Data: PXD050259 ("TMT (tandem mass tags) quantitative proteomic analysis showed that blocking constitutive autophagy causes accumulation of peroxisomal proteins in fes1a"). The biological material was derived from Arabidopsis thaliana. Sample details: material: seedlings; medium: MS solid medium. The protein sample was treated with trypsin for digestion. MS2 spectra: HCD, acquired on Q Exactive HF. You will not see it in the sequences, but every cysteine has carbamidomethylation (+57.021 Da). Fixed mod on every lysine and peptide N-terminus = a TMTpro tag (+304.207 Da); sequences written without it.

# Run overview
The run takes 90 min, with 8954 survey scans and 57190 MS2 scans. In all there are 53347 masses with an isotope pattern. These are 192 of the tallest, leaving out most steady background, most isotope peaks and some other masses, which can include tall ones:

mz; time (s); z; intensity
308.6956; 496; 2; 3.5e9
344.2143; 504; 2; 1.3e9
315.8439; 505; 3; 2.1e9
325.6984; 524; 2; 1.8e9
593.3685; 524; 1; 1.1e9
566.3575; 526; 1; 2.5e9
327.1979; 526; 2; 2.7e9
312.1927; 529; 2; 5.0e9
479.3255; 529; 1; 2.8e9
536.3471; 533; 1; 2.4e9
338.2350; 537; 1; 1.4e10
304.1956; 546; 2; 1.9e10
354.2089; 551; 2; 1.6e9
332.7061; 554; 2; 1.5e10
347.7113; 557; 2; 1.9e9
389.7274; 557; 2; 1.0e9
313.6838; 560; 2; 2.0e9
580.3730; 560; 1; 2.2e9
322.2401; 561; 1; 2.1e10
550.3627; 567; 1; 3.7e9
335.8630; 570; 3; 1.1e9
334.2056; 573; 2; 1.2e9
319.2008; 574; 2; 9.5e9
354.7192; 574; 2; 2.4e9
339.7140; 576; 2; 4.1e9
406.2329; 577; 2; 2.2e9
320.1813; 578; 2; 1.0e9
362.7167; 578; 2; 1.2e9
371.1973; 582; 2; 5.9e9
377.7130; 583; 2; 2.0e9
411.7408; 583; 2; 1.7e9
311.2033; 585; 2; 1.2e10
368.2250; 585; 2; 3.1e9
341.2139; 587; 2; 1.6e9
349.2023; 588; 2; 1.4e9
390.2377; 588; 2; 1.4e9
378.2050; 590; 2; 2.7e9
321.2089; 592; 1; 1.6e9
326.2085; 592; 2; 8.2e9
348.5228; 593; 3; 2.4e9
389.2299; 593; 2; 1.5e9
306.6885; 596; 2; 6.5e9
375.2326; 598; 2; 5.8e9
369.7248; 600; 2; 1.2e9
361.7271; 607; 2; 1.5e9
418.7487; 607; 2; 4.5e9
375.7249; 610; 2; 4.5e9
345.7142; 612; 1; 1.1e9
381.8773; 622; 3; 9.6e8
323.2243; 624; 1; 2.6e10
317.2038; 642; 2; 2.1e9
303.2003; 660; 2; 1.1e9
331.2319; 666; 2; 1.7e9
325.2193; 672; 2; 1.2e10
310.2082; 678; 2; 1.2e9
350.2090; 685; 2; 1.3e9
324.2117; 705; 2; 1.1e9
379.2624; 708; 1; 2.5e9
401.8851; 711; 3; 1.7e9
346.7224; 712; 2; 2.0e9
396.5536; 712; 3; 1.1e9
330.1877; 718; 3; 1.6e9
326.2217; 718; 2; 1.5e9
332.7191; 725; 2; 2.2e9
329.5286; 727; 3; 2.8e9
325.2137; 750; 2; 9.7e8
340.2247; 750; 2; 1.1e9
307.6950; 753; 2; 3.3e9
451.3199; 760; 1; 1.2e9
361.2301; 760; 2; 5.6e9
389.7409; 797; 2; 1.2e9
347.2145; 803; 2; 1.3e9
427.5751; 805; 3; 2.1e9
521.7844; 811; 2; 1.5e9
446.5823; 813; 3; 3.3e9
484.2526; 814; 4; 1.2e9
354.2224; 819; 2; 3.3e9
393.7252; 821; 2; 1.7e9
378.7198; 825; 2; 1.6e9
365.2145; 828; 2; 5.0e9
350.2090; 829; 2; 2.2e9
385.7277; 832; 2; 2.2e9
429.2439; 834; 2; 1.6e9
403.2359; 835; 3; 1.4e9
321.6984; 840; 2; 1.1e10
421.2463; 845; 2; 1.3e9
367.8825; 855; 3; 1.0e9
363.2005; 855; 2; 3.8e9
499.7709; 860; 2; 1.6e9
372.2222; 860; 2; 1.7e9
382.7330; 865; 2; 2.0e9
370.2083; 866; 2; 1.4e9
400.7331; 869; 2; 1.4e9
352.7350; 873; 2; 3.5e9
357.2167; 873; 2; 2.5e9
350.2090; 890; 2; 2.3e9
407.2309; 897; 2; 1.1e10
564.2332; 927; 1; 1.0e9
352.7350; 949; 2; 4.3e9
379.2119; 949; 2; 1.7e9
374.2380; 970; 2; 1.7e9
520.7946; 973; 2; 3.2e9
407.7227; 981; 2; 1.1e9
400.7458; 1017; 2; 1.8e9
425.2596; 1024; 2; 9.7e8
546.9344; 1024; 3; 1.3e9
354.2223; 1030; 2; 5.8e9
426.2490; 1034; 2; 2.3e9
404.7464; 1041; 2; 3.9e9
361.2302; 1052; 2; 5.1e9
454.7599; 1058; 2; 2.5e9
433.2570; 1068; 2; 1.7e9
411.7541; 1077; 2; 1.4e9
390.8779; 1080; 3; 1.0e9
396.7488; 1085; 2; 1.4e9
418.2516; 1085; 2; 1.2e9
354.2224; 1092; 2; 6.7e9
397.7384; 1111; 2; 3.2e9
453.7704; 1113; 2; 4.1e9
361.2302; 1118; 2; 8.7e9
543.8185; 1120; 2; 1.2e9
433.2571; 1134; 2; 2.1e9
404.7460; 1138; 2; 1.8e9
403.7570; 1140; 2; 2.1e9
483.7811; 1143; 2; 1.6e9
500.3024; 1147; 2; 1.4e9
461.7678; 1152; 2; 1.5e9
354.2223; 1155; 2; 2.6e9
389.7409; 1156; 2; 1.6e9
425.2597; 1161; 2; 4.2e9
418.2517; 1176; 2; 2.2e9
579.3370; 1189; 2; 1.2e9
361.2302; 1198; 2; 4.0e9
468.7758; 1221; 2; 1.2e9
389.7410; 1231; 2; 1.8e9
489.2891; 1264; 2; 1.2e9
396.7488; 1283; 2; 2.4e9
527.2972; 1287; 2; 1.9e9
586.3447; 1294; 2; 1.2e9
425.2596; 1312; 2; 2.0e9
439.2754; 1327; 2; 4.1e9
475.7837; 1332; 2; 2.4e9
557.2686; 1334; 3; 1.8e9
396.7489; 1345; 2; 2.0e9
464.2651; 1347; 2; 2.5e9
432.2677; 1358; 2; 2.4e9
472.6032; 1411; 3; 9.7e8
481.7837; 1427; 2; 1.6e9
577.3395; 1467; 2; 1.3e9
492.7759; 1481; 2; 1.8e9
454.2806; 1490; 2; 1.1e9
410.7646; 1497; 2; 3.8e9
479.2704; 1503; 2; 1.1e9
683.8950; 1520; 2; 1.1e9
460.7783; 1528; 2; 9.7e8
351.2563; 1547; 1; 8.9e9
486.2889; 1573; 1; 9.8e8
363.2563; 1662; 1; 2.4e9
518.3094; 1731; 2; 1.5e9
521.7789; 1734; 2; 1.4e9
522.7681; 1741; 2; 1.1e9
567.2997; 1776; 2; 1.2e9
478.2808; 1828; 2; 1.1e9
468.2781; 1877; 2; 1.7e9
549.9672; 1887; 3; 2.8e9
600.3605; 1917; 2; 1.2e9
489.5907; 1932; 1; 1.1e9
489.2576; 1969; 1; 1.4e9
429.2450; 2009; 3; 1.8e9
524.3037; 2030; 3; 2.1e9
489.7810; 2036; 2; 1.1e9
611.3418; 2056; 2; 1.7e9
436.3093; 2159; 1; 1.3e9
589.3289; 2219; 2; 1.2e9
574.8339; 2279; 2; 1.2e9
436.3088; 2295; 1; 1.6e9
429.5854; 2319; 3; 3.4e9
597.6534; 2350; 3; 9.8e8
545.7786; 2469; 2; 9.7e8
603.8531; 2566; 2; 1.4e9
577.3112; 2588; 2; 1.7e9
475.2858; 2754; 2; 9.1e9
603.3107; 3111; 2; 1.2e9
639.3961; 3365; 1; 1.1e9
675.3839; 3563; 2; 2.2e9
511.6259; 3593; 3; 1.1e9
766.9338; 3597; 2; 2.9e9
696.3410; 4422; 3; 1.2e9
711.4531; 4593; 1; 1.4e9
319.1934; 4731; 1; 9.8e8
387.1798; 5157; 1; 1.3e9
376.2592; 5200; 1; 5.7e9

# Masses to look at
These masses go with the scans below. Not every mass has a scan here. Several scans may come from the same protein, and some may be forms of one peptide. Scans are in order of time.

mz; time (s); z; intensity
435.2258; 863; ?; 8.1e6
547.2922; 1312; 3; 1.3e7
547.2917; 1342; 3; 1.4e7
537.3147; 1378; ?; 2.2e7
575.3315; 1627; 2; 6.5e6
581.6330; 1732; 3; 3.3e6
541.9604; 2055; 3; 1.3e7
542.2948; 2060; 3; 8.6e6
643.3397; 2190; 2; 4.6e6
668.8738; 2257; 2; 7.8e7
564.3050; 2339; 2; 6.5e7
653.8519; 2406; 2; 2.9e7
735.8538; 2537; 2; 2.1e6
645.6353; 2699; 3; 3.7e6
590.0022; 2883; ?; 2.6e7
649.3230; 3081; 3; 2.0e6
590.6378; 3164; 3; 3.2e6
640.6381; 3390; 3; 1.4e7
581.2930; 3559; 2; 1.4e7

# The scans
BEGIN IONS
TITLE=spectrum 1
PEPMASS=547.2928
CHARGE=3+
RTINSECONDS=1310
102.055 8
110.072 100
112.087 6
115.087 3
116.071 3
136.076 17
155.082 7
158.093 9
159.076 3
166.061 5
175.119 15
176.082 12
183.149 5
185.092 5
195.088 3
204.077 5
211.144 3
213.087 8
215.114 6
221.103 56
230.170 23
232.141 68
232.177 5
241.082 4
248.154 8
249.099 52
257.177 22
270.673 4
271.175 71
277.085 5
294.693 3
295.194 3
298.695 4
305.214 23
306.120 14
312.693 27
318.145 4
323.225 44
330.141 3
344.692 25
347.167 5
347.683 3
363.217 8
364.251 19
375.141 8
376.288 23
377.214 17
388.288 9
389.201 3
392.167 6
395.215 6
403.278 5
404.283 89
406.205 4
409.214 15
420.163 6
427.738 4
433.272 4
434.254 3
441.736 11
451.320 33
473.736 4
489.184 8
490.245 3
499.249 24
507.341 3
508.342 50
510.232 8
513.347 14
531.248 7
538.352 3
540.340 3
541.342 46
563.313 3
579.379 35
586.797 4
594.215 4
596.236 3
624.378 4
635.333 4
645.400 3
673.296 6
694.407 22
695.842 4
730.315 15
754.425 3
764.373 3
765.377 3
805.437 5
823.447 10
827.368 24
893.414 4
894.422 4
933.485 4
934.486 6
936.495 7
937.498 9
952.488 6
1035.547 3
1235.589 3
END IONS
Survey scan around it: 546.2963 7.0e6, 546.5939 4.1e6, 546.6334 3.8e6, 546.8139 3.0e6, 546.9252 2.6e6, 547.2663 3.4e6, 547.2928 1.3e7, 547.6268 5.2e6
Assignment: VHM(ox)EEDAGK, 99%
Explained peaks: 102.055: imm. E | 110.072: imm. H | 271.175: b_2++ | 277.085: internal M(ox)E | 305.214: whole tag | 344.692: b_3++ | 376.288: a_1 | 404.283: b_1 | 409.214: b_4++ | 451.320: y_1 | 473.736: b_5++ | 508.342: y_2 | 513.347: a_2 | 531.248: b_6++ | 541.342: b_2 | 579.379: y_3 | 624.378: b_3-CH4SO | 694.407: y_4 | 805.437: y_5-H2O | 823.447: y_5 | 934.486: y_6-H2O | 952.488: y_6
Likely co-fragmented peptide: QSDEEVGHK (3+), giving 635.333: b_3 | 645.400: y_3 | 764.373: b_4 | 893.414: b_5

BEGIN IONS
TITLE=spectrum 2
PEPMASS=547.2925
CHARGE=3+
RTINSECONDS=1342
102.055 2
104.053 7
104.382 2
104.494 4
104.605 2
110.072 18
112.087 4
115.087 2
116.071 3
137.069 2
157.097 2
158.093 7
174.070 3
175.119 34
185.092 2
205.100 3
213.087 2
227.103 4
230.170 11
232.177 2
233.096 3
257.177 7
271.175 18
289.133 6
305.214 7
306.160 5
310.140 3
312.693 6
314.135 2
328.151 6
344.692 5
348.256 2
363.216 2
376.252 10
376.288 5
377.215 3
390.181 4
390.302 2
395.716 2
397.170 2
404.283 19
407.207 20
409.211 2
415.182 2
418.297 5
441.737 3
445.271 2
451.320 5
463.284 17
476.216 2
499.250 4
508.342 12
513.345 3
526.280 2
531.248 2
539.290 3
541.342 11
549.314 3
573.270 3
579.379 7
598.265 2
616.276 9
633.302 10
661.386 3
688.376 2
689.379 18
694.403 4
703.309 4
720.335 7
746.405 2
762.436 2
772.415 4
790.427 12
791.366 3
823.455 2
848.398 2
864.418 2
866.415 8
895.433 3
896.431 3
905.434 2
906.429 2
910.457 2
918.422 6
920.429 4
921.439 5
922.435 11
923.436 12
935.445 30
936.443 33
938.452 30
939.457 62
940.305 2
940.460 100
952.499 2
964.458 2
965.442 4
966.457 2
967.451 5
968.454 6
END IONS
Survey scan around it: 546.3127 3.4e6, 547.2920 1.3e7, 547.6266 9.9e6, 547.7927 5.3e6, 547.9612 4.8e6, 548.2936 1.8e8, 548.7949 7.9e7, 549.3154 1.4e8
The same precursor as scan 1. Recurring here: that scan's b_4++, b_6++, y_1, y_2, y_3, y_4, y_5 and y_6.
Assignment: VHM(ox)EEDAGK, 99%
Explained peaks: 102.055: imm. E | 104.053: imm. M | 110.072: imm. H | 271.175: b_2++ | 305.214: whole tag | 344.692: b_3++ | 376.288: a_1 | 404.283: b_1 | 409.211: b_4++ | 451.320: y_1 | 508.342: y_2 | 513.345: a_2 | 531.248: b_6++ | 541.342: b_2 | 579.379: y_3 | 688.376: b_3 | 694.403: y_4 | 823.455: y_5 | 952.499: y_6

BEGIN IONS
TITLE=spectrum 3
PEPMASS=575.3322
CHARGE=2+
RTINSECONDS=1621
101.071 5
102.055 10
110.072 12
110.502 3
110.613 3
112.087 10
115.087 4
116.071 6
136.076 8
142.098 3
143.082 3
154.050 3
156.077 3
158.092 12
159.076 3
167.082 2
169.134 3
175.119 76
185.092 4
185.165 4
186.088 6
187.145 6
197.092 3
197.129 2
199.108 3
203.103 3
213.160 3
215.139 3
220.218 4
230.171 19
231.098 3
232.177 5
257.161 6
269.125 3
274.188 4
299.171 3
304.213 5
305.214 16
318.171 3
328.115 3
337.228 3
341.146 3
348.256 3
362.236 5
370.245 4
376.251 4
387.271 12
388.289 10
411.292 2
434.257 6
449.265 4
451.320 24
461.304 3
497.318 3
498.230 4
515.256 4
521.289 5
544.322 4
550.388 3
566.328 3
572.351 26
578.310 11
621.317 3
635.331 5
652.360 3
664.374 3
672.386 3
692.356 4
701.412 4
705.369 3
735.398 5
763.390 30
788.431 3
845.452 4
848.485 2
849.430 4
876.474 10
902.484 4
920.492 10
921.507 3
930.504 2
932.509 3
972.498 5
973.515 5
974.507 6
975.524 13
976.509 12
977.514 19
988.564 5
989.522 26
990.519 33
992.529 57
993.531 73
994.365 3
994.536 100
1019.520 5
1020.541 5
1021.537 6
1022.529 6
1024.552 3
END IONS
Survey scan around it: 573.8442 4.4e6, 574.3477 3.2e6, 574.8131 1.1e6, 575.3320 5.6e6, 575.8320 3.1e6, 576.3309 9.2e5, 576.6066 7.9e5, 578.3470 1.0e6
Assignment: GSEGQLVR, 99%
Explained peaks: 101.071: imm. Q | 102.055: imm. E | 112.087: imm. R-NH3 | 158.092: y_1-NH3 | 175.119: y_1 | 257.161: y_2-NH3 | 274.188: y_2 | 299.171: internal GQL | 305.214: whole tag | 362.236: b_1 | 370.245: y_3-NH3 | 387.271: y_3 | 449.265: b_2 | 497.318: y_4-H2O | 566.328: parent-H2O++ | 572.351: y_5 | 578.310: b_3 | 635.331: b_4 | 735.398: a_5 | 763.390: b_5 | 788.431: y_7 | 848.485: a_6 | 876.474: b_6

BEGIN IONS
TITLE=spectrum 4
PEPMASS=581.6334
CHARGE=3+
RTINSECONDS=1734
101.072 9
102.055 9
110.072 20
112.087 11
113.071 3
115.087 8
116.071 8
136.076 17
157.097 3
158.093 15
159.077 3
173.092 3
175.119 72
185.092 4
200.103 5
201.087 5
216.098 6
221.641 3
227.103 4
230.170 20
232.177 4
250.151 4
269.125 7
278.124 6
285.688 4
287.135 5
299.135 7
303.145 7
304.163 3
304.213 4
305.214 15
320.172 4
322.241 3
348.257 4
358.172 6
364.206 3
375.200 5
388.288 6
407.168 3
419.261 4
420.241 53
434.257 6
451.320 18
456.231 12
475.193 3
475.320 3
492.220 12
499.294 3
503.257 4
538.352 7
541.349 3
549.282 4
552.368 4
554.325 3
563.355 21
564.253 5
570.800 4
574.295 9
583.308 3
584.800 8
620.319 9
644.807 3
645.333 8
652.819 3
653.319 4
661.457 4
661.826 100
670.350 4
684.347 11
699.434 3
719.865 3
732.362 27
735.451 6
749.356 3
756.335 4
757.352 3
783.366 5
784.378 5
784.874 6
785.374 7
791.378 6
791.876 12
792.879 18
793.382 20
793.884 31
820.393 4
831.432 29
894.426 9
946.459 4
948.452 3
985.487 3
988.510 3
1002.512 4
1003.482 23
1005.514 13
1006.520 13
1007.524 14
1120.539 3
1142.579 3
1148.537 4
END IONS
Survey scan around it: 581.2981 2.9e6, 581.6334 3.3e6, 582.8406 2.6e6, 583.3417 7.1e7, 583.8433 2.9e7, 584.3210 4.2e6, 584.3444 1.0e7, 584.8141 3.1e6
Assignment: DYRGDVSAAQAER isolated at M+1, 99%
Explained peaks: 101.072: imm. Q | 102.055: imm. E | 112.087: imm. R-NH3 | 136.076: imm. Y | 158.093: y_1-NH3 | 159.077: internal SA | 173.092: internal AE-CO | 175.119: y_1 | 200.103: internal AQ | 201.087: internal AE | 287.135: y_2-NH3 | 304.163: y_2 | 305.214: whole tag | 320.172: internal YR | 358.172: y_3-NH3 | 375.200: y_3 | 420.241: b_1 | 456.231: b_5++ | 492.220: internal YRGD | 503.257: y_4 | 549.282: b_7++ | 574.295: y_5 | 583.308: b_2 | 584.800: b_8++ | 620.319: b_9++ | 645.333: y_6 | 652.819: y_12-H2O++ | 653.319: y_12-NH3++ | 661.826: y_12++ | 684.347: b_10++ | 719.865: b_11++ | 732.362: y_7 | 831.432: y_8 | 894.426: b_5-NH3 | 946.459: y_9 | 1003.482: y_10

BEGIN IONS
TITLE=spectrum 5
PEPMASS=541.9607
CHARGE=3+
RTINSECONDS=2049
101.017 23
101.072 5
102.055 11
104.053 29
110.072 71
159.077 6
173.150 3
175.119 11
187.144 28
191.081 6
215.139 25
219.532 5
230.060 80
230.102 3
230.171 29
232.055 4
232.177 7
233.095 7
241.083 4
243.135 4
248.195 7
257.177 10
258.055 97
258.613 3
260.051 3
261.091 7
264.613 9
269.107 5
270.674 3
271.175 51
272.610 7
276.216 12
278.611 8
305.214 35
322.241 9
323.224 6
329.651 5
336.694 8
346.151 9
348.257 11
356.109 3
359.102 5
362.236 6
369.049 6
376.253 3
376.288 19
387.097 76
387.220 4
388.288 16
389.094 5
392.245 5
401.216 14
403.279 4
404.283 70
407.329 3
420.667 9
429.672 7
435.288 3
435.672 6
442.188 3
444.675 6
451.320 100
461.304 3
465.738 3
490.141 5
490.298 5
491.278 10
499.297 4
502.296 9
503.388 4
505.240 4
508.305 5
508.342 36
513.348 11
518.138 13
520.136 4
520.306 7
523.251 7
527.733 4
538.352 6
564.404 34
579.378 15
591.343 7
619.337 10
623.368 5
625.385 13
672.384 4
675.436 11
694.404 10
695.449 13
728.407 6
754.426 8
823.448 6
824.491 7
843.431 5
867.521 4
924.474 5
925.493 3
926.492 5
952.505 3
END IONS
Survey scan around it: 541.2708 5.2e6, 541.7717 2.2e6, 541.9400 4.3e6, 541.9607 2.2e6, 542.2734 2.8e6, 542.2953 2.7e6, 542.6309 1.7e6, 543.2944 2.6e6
Compared with scan 2, the neutral mass is about 16.00 Da lighter. The peaks in common include that scan's b_1, b_2++, y_1, y_2, y_3, y_4 and y_5. Moved by the same mass, divided by the ion's charge: that scan's b_3 to 672.384, b_3++ to 336.694, b_4++ to 401.216, b_6++ to 523.251.
Assignment: VHMEEDAGK, 99%
Explained peaks: 102.055: imm. E | 104.053: imm. M | 110.072: imm. H | 271.175: b_2++ | 305.214: whole tag | 336.694: b_3++ | 376.288: a_1 | 401.216: b_4++ | 404.283: b_1 | 451.320: y_1 | 465.738: b_5++ | 508.342: y_2 | 513.348: a_2 | 523.251: b_6++ | 579.378: y_3 | 672.384: b_3 | 694.404: y_4 | 823.448: y_5

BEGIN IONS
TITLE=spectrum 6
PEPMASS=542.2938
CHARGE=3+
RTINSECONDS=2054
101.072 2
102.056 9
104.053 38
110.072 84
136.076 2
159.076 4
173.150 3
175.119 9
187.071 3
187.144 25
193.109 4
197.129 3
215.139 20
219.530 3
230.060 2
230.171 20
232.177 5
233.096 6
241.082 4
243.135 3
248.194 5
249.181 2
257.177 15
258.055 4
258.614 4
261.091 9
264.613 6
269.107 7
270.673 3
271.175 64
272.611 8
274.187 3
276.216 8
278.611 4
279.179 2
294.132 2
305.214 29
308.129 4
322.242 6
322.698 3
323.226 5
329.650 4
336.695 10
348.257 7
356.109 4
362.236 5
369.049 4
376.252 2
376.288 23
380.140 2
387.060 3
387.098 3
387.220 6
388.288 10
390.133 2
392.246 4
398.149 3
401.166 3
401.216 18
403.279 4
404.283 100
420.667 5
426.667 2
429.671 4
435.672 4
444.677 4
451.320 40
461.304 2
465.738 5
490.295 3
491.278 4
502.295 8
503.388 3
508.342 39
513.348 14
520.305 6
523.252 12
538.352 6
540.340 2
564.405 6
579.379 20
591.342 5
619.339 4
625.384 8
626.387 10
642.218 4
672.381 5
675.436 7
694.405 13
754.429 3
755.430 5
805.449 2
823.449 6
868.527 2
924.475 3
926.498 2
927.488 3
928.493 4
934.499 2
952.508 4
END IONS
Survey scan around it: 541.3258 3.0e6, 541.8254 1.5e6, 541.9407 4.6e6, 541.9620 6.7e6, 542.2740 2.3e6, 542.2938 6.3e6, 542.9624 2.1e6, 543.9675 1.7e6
Assignment: VHMEEDAGK isolated at M+1, 99%
Explained peaks: 102.056: imm. E | 104.053: imm. M | 110.072: imm. H | 159.076: internal DA-CO | 187.071: internal DA | 233.096: internal ME-CO | 261.091: internal ME | 269.107: internal HM | 271.175: b_2++ | 305.214: whole tag | 336.695: b_3++ | 376.288: a_1 | 380.140: internal HME-H2O | 390.133: internal MEE | 398.149: internal HME | 401.216: b_4++ | 404.283: b_1 | 451.320: y_1 | 465.738: b_5++ | 508.342: y_2 | 513.348: a_2 | 523.252: b_6++ | 579.379: y_3 | 672.381: b_3 | 694.405: y_4 | 823.449: y_5

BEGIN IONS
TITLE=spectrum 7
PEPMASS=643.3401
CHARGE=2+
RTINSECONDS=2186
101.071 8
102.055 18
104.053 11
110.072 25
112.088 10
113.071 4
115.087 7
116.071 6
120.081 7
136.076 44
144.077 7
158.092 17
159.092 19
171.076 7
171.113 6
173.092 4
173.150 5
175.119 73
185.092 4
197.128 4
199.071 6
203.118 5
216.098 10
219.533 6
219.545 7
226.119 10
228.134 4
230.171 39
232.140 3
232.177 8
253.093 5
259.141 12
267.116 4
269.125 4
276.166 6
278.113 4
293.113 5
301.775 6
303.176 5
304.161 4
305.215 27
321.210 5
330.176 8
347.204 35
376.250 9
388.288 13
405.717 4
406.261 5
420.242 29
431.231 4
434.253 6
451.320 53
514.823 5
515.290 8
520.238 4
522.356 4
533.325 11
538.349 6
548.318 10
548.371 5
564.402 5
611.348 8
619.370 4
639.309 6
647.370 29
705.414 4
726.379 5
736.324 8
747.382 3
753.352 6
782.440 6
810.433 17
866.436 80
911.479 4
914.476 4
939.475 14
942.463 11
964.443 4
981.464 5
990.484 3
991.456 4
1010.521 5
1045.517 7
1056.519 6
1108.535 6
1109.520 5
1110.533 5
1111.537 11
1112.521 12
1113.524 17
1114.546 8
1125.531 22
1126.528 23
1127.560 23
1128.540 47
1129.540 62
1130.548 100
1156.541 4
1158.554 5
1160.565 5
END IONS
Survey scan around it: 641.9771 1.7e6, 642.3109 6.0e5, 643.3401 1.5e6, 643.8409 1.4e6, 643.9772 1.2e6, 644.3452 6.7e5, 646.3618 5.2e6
Assignment: DLNYEATR, 99%
Explained peaks: 102.055: imm. E | 112.088: imm. R-NH3 | 136.076: imm. Y | 158.092: y_1-NH3 | 175.119: y_1 | 259.141: y_2-NH3 | 276.166: y_2 | 305.215: whole tag | 330.176: y_3-NH3 | 347.204: y_3 | 420.242: b_1 | 520.238: internal LNYE | 533.325: b_2 | 619.370: a_3 | 639.309: y_5 | 647.370: b_3 | 736.324: y_6-NH3 | 753.352: y_6 | 782.440: a_4 | 810.433: b_4 | 866.436: y_7 | 911.479: a_5 | 939.475: b_5 | 1010.521: b_6

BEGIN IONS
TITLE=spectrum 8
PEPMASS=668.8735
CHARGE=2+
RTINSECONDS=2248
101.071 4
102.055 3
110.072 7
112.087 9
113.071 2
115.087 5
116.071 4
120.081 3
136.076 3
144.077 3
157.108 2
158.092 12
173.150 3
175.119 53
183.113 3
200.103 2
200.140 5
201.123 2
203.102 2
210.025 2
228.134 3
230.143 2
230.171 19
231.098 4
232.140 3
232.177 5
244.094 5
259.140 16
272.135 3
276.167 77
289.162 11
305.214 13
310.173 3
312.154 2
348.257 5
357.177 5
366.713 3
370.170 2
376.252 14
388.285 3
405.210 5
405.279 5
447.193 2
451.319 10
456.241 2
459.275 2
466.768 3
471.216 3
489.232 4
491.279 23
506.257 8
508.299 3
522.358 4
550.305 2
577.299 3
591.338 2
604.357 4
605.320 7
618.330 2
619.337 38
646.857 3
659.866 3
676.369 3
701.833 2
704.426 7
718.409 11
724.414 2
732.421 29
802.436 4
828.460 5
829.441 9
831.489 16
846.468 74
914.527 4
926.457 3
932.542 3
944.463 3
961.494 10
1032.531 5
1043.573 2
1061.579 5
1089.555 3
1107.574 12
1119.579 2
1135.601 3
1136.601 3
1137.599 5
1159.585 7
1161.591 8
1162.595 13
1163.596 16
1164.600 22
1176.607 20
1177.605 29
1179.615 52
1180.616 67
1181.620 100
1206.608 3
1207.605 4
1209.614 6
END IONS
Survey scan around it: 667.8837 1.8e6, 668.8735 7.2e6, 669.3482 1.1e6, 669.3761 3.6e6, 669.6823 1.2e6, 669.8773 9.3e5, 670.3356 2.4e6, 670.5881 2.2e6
Assignment: ADQIVTETR, 99%
Explained peaks: 101.071: imm. Q | 102.055: imm. E | 112.087: imm. R-NH3 | 157.108: y_1-H2O | 158.092: y_1-NH3 | 175.119: y_1 | 183.113: internal VT-H2O | 201.123: internal VT | 203.102: internal TE-CO | 231.098: internal TE | 244.094: internal DQ | 259.140: y_2-NH3 | 276.167: y_2 | 305.214: whole tag | 348.257: a_1 | 357.177: internal DQI | 376.252: b_1 | 405.210: y_3 | 489.232: y_4-NH3 | 491.279: b_2 | 506.257: y_4 | 591.338: a_3 | 605.320: y_5 | 619.337: b_3 | 659.866: parent-H2O++ | 704.426: a_4 | 718.409: y_6 | 732.421: b_4 | 828.460: y_7-H2O | 829.441: y_7-NH3 | 831.489: b_5 | 846.468: y_7 | 914.527: b_6-H2O | 932.542: b_6 | 944.463: y_8-NH3 | 961.494: y_8 | 1043.573: b_7-H2O | 1061.579: b_7

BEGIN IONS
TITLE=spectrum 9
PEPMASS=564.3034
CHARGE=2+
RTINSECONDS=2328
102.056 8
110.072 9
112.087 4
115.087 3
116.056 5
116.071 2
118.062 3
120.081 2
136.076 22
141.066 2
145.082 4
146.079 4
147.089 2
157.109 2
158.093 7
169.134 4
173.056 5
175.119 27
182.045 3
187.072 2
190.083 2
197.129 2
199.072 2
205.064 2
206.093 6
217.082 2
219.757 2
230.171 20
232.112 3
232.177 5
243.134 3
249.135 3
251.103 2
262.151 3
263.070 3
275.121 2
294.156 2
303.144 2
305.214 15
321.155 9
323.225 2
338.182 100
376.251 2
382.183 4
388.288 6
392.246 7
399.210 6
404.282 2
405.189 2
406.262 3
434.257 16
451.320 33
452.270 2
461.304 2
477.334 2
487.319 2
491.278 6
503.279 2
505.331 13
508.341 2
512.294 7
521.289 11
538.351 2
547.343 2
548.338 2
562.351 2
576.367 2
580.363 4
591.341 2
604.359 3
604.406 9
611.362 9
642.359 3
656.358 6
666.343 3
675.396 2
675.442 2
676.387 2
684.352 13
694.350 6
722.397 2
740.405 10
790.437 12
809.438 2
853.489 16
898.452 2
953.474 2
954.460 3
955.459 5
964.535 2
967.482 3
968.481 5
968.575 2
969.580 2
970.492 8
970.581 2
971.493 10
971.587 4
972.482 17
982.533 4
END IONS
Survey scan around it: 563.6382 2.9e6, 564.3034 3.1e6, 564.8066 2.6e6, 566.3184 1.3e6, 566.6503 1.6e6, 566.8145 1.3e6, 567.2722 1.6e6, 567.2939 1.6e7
Assignment: EGLADYR, 70%; alternatively another sequence or form, 30%
Explained peaks: 102.056: imm. E | 112.087: imm. R-NH3 | 136.076: imm. Y | 157.109: y_1-H2O | 158.093: y_1-NH3 | 175.119: y_1 | 305.214: whole tag | 321.155: y_2-NH3 | 338.182: y_2 | 406.262: a_1 | 434.257: b_1 | 491.278: b_2 | 576.367: a_3 | 604.359: b_3 | 675.396: b_4 | 694.350: y_6 | 790.437: b_5 | 953.474: b_6

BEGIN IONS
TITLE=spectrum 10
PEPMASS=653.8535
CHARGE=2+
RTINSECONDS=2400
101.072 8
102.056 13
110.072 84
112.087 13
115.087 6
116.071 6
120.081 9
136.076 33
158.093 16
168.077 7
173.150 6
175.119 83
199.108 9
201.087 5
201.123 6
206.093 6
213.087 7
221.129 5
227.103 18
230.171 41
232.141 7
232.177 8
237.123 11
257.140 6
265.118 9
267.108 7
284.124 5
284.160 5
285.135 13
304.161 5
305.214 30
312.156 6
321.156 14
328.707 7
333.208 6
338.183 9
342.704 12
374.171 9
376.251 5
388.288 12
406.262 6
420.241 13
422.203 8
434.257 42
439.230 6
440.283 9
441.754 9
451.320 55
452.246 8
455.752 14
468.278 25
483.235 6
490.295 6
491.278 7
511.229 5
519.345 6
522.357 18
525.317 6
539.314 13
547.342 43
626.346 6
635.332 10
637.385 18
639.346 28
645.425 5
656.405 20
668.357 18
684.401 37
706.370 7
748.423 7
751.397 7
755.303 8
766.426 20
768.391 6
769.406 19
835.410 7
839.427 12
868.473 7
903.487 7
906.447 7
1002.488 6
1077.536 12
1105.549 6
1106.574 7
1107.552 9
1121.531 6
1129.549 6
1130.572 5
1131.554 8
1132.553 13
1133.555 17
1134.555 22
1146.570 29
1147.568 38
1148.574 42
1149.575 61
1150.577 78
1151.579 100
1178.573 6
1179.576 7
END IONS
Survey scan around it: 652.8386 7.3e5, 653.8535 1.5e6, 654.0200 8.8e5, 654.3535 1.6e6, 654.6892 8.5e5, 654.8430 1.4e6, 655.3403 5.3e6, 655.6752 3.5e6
Assignment: YAETVTYR, 99%
Explained peaks: 102.056: imm. E | 112.087: imm. R-NH3 | 136.076: imm. Y | 158.093: y_1-NH3 | 175.119: y_1 | 305.214: whole tag | 321.156: y_2-NH3 | 338.183: y_2 | 422.203: y_3-NH3 | 439.230: y_3 | 440.283: a_1 | 468.278: b_1 | 539.314: b_2 | 639.346: y_5 | 668.357: b_3 | 751.397: b_4-H2O | 768.391: y_6 | 769.406: b_4 | 839.427: y_7 | 868.473: b_5
Likely co-fragmented peptide: ELHPEFHEDAK (3+), giving 451.320: y_1 | 522.357: y_2 | 547.342: b_2 | 637.385: y_3 | 684.401: b_3 | 766.426: y_4 | 903.487: y_5

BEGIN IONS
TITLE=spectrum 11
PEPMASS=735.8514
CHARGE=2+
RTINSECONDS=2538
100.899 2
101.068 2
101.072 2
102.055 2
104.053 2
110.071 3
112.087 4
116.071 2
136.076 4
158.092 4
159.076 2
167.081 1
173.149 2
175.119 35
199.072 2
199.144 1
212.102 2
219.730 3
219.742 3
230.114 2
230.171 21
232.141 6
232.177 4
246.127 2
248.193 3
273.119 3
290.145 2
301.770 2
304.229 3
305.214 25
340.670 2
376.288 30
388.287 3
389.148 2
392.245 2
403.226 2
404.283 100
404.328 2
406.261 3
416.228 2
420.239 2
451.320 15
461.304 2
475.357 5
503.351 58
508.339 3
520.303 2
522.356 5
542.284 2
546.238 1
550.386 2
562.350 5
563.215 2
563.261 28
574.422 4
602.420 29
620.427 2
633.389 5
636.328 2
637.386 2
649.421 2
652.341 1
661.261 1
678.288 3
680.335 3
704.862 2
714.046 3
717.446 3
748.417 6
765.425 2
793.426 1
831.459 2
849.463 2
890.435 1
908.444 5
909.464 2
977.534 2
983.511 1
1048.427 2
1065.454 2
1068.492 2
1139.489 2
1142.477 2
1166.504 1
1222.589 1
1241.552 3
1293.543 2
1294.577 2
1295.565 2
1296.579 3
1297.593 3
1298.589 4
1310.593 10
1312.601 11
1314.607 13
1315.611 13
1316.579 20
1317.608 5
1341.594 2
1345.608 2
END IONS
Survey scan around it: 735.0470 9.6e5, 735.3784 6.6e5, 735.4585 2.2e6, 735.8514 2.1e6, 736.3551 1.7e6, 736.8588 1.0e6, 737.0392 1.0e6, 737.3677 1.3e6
Assignment: TNCIDCLDR, 99%
Explained peaks: 112.087: imm. R-NH3 | 158.092: y_1-NH3 | 175.119: y_1 | 273.119: y_2-NH3 | 290.145: y_2 | 305.214: whole tag | 403.226: y_3 | 406.261: b_1 | 520.303: b_2 | 546.238: y_4-NH3 | 563.261: y_4 | 652.341: a_3 | 661.261: y_5-NH3 | 678.288: y_5 | 680.335: b_3 | 765.425: a_4 | 793.426: b_4 | 890.435: b_5-H2O | 908.444: b_5 | 1048.427: y_8-NH3 | 1065.454: y_8 | 1068.492: b_6 | 1296.579: b_8 | 1297.593: b_8 M+1 | 1298.589: b_8 M+2

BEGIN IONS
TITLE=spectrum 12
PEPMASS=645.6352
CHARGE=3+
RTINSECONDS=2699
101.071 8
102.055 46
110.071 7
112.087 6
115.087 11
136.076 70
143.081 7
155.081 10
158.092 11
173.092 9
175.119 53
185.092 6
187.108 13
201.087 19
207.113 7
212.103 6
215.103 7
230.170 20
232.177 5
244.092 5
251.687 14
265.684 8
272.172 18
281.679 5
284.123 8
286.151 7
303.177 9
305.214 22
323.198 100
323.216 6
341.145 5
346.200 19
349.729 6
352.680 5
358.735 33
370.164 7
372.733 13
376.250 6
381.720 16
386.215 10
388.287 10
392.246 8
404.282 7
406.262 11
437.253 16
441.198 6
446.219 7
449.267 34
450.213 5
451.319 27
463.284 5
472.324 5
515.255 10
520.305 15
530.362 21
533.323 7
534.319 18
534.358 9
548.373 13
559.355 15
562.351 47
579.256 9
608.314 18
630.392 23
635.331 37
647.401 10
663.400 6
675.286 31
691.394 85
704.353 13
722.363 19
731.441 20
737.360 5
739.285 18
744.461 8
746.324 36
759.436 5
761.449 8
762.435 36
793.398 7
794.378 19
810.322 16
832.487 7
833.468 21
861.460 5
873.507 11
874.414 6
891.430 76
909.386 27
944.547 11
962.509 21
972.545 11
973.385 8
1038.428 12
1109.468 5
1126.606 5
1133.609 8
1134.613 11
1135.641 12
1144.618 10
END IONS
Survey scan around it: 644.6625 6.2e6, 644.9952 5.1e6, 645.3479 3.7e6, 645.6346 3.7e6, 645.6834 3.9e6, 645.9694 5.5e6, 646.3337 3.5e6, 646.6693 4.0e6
Assignment: SGIEAAEYACEM(ox)QR, 99%
Explained peaks: 101.071: imm. Q | 102.055: imm. E | 112.087: imm. R-NH3 | 136.076: imm. Y | 158.092: y_1-NH3 | 175.119: y_1 | 286.151: y_2-NH3 | 303.177: y_2 | 305.214: whole tag | 386.215: y_3-CH4SO | 392.246: b_1 | 449.267: b_2 | 450.213: y_3 | 515.255: y_4-CH4SO | 534.358: a_3 | 562.351: b_3 | 579.256: y_4 | 663.400: a_4 | 675.286: y_5-CH4SO | 691.394: b_4 | 739.285: y_5 | 746.324: y_6-CH4SO | 762.435: b_5 | 810.322: y_6 | 833.468: b_6 | 909.386: y_7-CH4SO | 962.509: b_7 | 973.385: y_7 | 1038.428: y_8-CH4SO | 1109.468: y_9-CH4SO

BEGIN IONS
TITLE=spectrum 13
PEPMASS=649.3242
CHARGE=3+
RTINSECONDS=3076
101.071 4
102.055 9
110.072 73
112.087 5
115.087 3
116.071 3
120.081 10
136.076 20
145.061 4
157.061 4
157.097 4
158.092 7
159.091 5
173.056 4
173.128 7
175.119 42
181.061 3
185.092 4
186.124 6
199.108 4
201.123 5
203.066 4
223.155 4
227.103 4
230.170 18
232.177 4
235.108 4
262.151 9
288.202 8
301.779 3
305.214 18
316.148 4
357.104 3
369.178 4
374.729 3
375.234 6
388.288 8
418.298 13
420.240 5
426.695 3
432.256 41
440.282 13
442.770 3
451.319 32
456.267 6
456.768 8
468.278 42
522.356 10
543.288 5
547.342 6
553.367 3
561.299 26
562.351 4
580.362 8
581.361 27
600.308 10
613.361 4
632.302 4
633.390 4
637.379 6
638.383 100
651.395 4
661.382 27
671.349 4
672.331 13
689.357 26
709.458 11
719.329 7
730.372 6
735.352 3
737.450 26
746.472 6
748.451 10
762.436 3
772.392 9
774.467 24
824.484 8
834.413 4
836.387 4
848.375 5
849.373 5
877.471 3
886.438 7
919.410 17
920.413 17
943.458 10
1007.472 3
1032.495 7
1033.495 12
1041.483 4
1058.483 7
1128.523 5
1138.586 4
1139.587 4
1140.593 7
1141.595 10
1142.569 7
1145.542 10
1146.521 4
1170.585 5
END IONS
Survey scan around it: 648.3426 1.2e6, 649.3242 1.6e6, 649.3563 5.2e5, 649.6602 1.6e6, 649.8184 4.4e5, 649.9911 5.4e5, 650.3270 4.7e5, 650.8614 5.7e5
Assignment: YLGVSN(deam)GNM(ox)QEGSLR, 80%; alternatively YLGVSNGN(deam)M(ox)QEGSLR, 5%
Explained peaks (best match): 101.071: imm. Q | 102.055: imm. E | 112.087: imm. R-NH3 | 136.076: imm. Y | 158.092: y_1-NH3 | 175.119: y_1 | 288.202: y_2 | 305.214: whole tag | 375.234: y_3 | 432.256: y_4 | 440.282: a_1 | 468.278: b_1 | 543.288: y_5-H2O | 553.367: a_2 | 561.299: y_5 | 581.361: b_2 | 638.383: b_3 | 671.349: y_6-H2O | 672.331: y_6-NH3 | 689.357: y_6 | 709.458: a_4 | 737.450: b_4 | 772.392: y_7-CH4SO | 824.484: b_5 | 836.387: y_7 | 886.438: y_8-CH4SO | 943.458: y_9-CH4SO | 1058.483: y_10-CH4SO

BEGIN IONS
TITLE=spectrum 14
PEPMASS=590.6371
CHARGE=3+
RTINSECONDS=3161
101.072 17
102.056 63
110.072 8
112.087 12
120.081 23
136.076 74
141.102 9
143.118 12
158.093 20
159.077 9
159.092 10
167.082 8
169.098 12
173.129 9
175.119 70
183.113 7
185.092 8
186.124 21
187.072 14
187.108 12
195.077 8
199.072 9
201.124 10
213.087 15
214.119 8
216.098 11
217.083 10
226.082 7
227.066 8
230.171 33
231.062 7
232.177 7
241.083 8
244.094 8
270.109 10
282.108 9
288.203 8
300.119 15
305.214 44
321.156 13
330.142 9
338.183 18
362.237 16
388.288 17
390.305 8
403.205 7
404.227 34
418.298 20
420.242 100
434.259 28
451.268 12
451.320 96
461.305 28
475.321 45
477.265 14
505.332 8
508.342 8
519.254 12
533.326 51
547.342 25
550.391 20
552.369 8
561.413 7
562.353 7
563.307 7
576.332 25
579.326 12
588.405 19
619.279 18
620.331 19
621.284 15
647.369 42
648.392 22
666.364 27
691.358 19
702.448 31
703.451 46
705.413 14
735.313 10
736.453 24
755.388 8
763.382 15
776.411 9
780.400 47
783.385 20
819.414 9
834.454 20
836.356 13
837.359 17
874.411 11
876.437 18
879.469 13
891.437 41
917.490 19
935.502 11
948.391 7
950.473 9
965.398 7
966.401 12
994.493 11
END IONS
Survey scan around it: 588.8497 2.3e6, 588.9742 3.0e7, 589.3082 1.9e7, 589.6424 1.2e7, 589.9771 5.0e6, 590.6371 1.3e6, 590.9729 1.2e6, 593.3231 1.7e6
Assignment: DLNEDVNSQIYR, 99%
Explained peaks: 101.072: imm. Q | 102.056: imm. E | 112.087: imm. R-NH3 | 136.076: imm. Y | 158.093: y_1-NH3 | 175.119: y_1 | 305.214: whole tag | 321.156: y_2-NH3 | 330.142: internal NSQ | 338.183: y_2 | 420.242: b_1 | 451.268: y_3 | 505.332: a_2 | 533.326: b_2 | 579.326: y_4 | 647.369: b_3 | 666.364: y_5 | 776.411: b_4 | 780.400: y_6 | 874.411: b_5-NH3 | 879.469: y_7 | 891.437: b_5 | 994.493: y_8

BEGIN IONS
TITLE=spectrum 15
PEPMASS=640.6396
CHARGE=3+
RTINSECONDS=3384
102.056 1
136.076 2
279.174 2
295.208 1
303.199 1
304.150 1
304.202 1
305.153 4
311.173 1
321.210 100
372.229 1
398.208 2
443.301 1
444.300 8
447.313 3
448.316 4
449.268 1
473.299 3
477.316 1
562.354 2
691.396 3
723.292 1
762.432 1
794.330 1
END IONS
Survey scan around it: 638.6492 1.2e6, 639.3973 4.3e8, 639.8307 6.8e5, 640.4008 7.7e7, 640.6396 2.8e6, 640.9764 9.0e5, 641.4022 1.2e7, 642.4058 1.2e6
Assignment: SGIEAAEYACEMQR isolated at M+1, 90%
Explained peaks: 102.056: imm. E | 136.076: imm. Y | 449.268: b_2 | 562.354: b_3 | 691.396: b_4 | 723.292: y_5 | 762.432: b_5 | 794.330: y_6

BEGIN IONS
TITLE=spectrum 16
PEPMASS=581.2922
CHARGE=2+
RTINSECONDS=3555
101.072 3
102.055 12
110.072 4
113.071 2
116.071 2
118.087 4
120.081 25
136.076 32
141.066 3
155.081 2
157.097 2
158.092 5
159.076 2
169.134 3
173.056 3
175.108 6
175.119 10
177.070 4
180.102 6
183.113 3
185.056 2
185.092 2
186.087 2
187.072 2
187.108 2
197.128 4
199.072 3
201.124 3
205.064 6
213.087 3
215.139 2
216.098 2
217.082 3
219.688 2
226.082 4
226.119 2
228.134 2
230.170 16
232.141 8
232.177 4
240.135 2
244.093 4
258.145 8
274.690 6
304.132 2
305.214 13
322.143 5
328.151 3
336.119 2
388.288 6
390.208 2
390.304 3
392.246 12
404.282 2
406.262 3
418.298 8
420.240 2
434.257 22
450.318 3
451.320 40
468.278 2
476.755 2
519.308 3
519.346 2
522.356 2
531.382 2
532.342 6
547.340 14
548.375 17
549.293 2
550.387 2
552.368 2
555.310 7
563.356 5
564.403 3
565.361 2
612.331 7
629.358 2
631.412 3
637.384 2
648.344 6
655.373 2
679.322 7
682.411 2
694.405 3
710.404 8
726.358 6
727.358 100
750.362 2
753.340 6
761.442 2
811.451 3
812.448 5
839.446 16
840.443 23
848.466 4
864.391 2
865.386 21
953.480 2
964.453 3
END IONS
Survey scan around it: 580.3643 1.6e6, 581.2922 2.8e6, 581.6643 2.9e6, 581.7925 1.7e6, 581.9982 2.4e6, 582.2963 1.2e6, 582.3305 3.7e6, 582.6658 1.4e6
Assignment: SYGDLM(ox)GV, 90%
Explained peaks: 118.087: y_1 | 136.076: imm. Y | 157.097: y_2-H2O | 175.108: y_2 | 258.145: y_3-CH4SO | 304.132: y_3-H2O | 305.214: whole tag | 322.143: y_3 | 336.119: internal YGD | 392.246: b_1 | 549.293: parent-CH4SO++ | 555.310: b_2 | 612.331: b_3 | 727.358: b_4 | 812.448: a_5 | 840.443: b_5

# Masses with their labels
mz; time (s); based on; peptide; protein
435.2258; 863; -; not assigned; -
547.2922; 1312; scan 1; VHM(ox)EEDAGK; GATB
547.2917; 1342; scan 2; VHM(ox)EEDAGK; GATB
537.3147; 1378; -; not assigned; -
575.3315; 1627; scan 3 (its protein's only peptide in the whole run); GSEGQLVR; POLD2 (rests on one peptide)
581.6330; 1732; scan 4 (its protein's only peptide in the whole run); DYRGDVSAAQAER isolated at M+1; AP1M2 (rests on one peptide)
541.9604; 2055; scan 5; VHMEEDAGK; GATB
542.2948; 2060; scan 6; VHMEEDAGK isolated at M+1; GATB
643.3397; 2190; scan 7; DLNYEATR; SAC4
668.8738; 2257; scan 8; ADQIVTETR; GATB
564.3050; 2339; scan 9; EGLADYR (uncertain); GATB, if the peptide is right
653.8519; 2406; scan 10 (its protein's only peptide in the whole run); YAETVTYR; B''BETA (or a close relative) (rests on one peptide)
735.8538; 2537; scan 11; TNCIDCLDR; SAC4 (or a close relative)
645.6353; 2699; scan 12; SGIEAAEYACEM(ox)QR; GATB
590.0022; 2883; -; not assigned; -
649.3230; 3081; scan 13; YLGVSN(deam)GNM(ox)QEGSLR (uncertain); GATB
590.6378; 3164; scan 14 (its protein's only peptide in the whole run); DLNEDVNSQIYR; NHL3 (rests on one peptide)
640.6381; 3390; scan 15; SGIEAAEYACEMQR isolated at M+1; GATB
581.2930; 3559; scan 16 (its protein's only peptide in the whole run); SYGDLM(ox)GV; TOM5 (rests on one peptide)

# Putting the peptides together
- Scans 1, 2, 5, 6, 8, 12, 13 and 15: 4 peptides of Glutamyl-tRNA(Gln) amidotransferase subunit B, chloroplastic/mitochondrial (GATB, Q9FV81). These scans cover residues 192-200, 232-245, 249-263 and 313-321 of its 550 residues. Scan 9 may belong here too.
- Scans 7 and 11: 2 peptides of Phosphoinositide phosphatase SAC4 (SAC4, Q7XZU1). These scans cover residues 324-331 and 488-496 of its 831 residues. 1 of the peptides could also come from a close relative.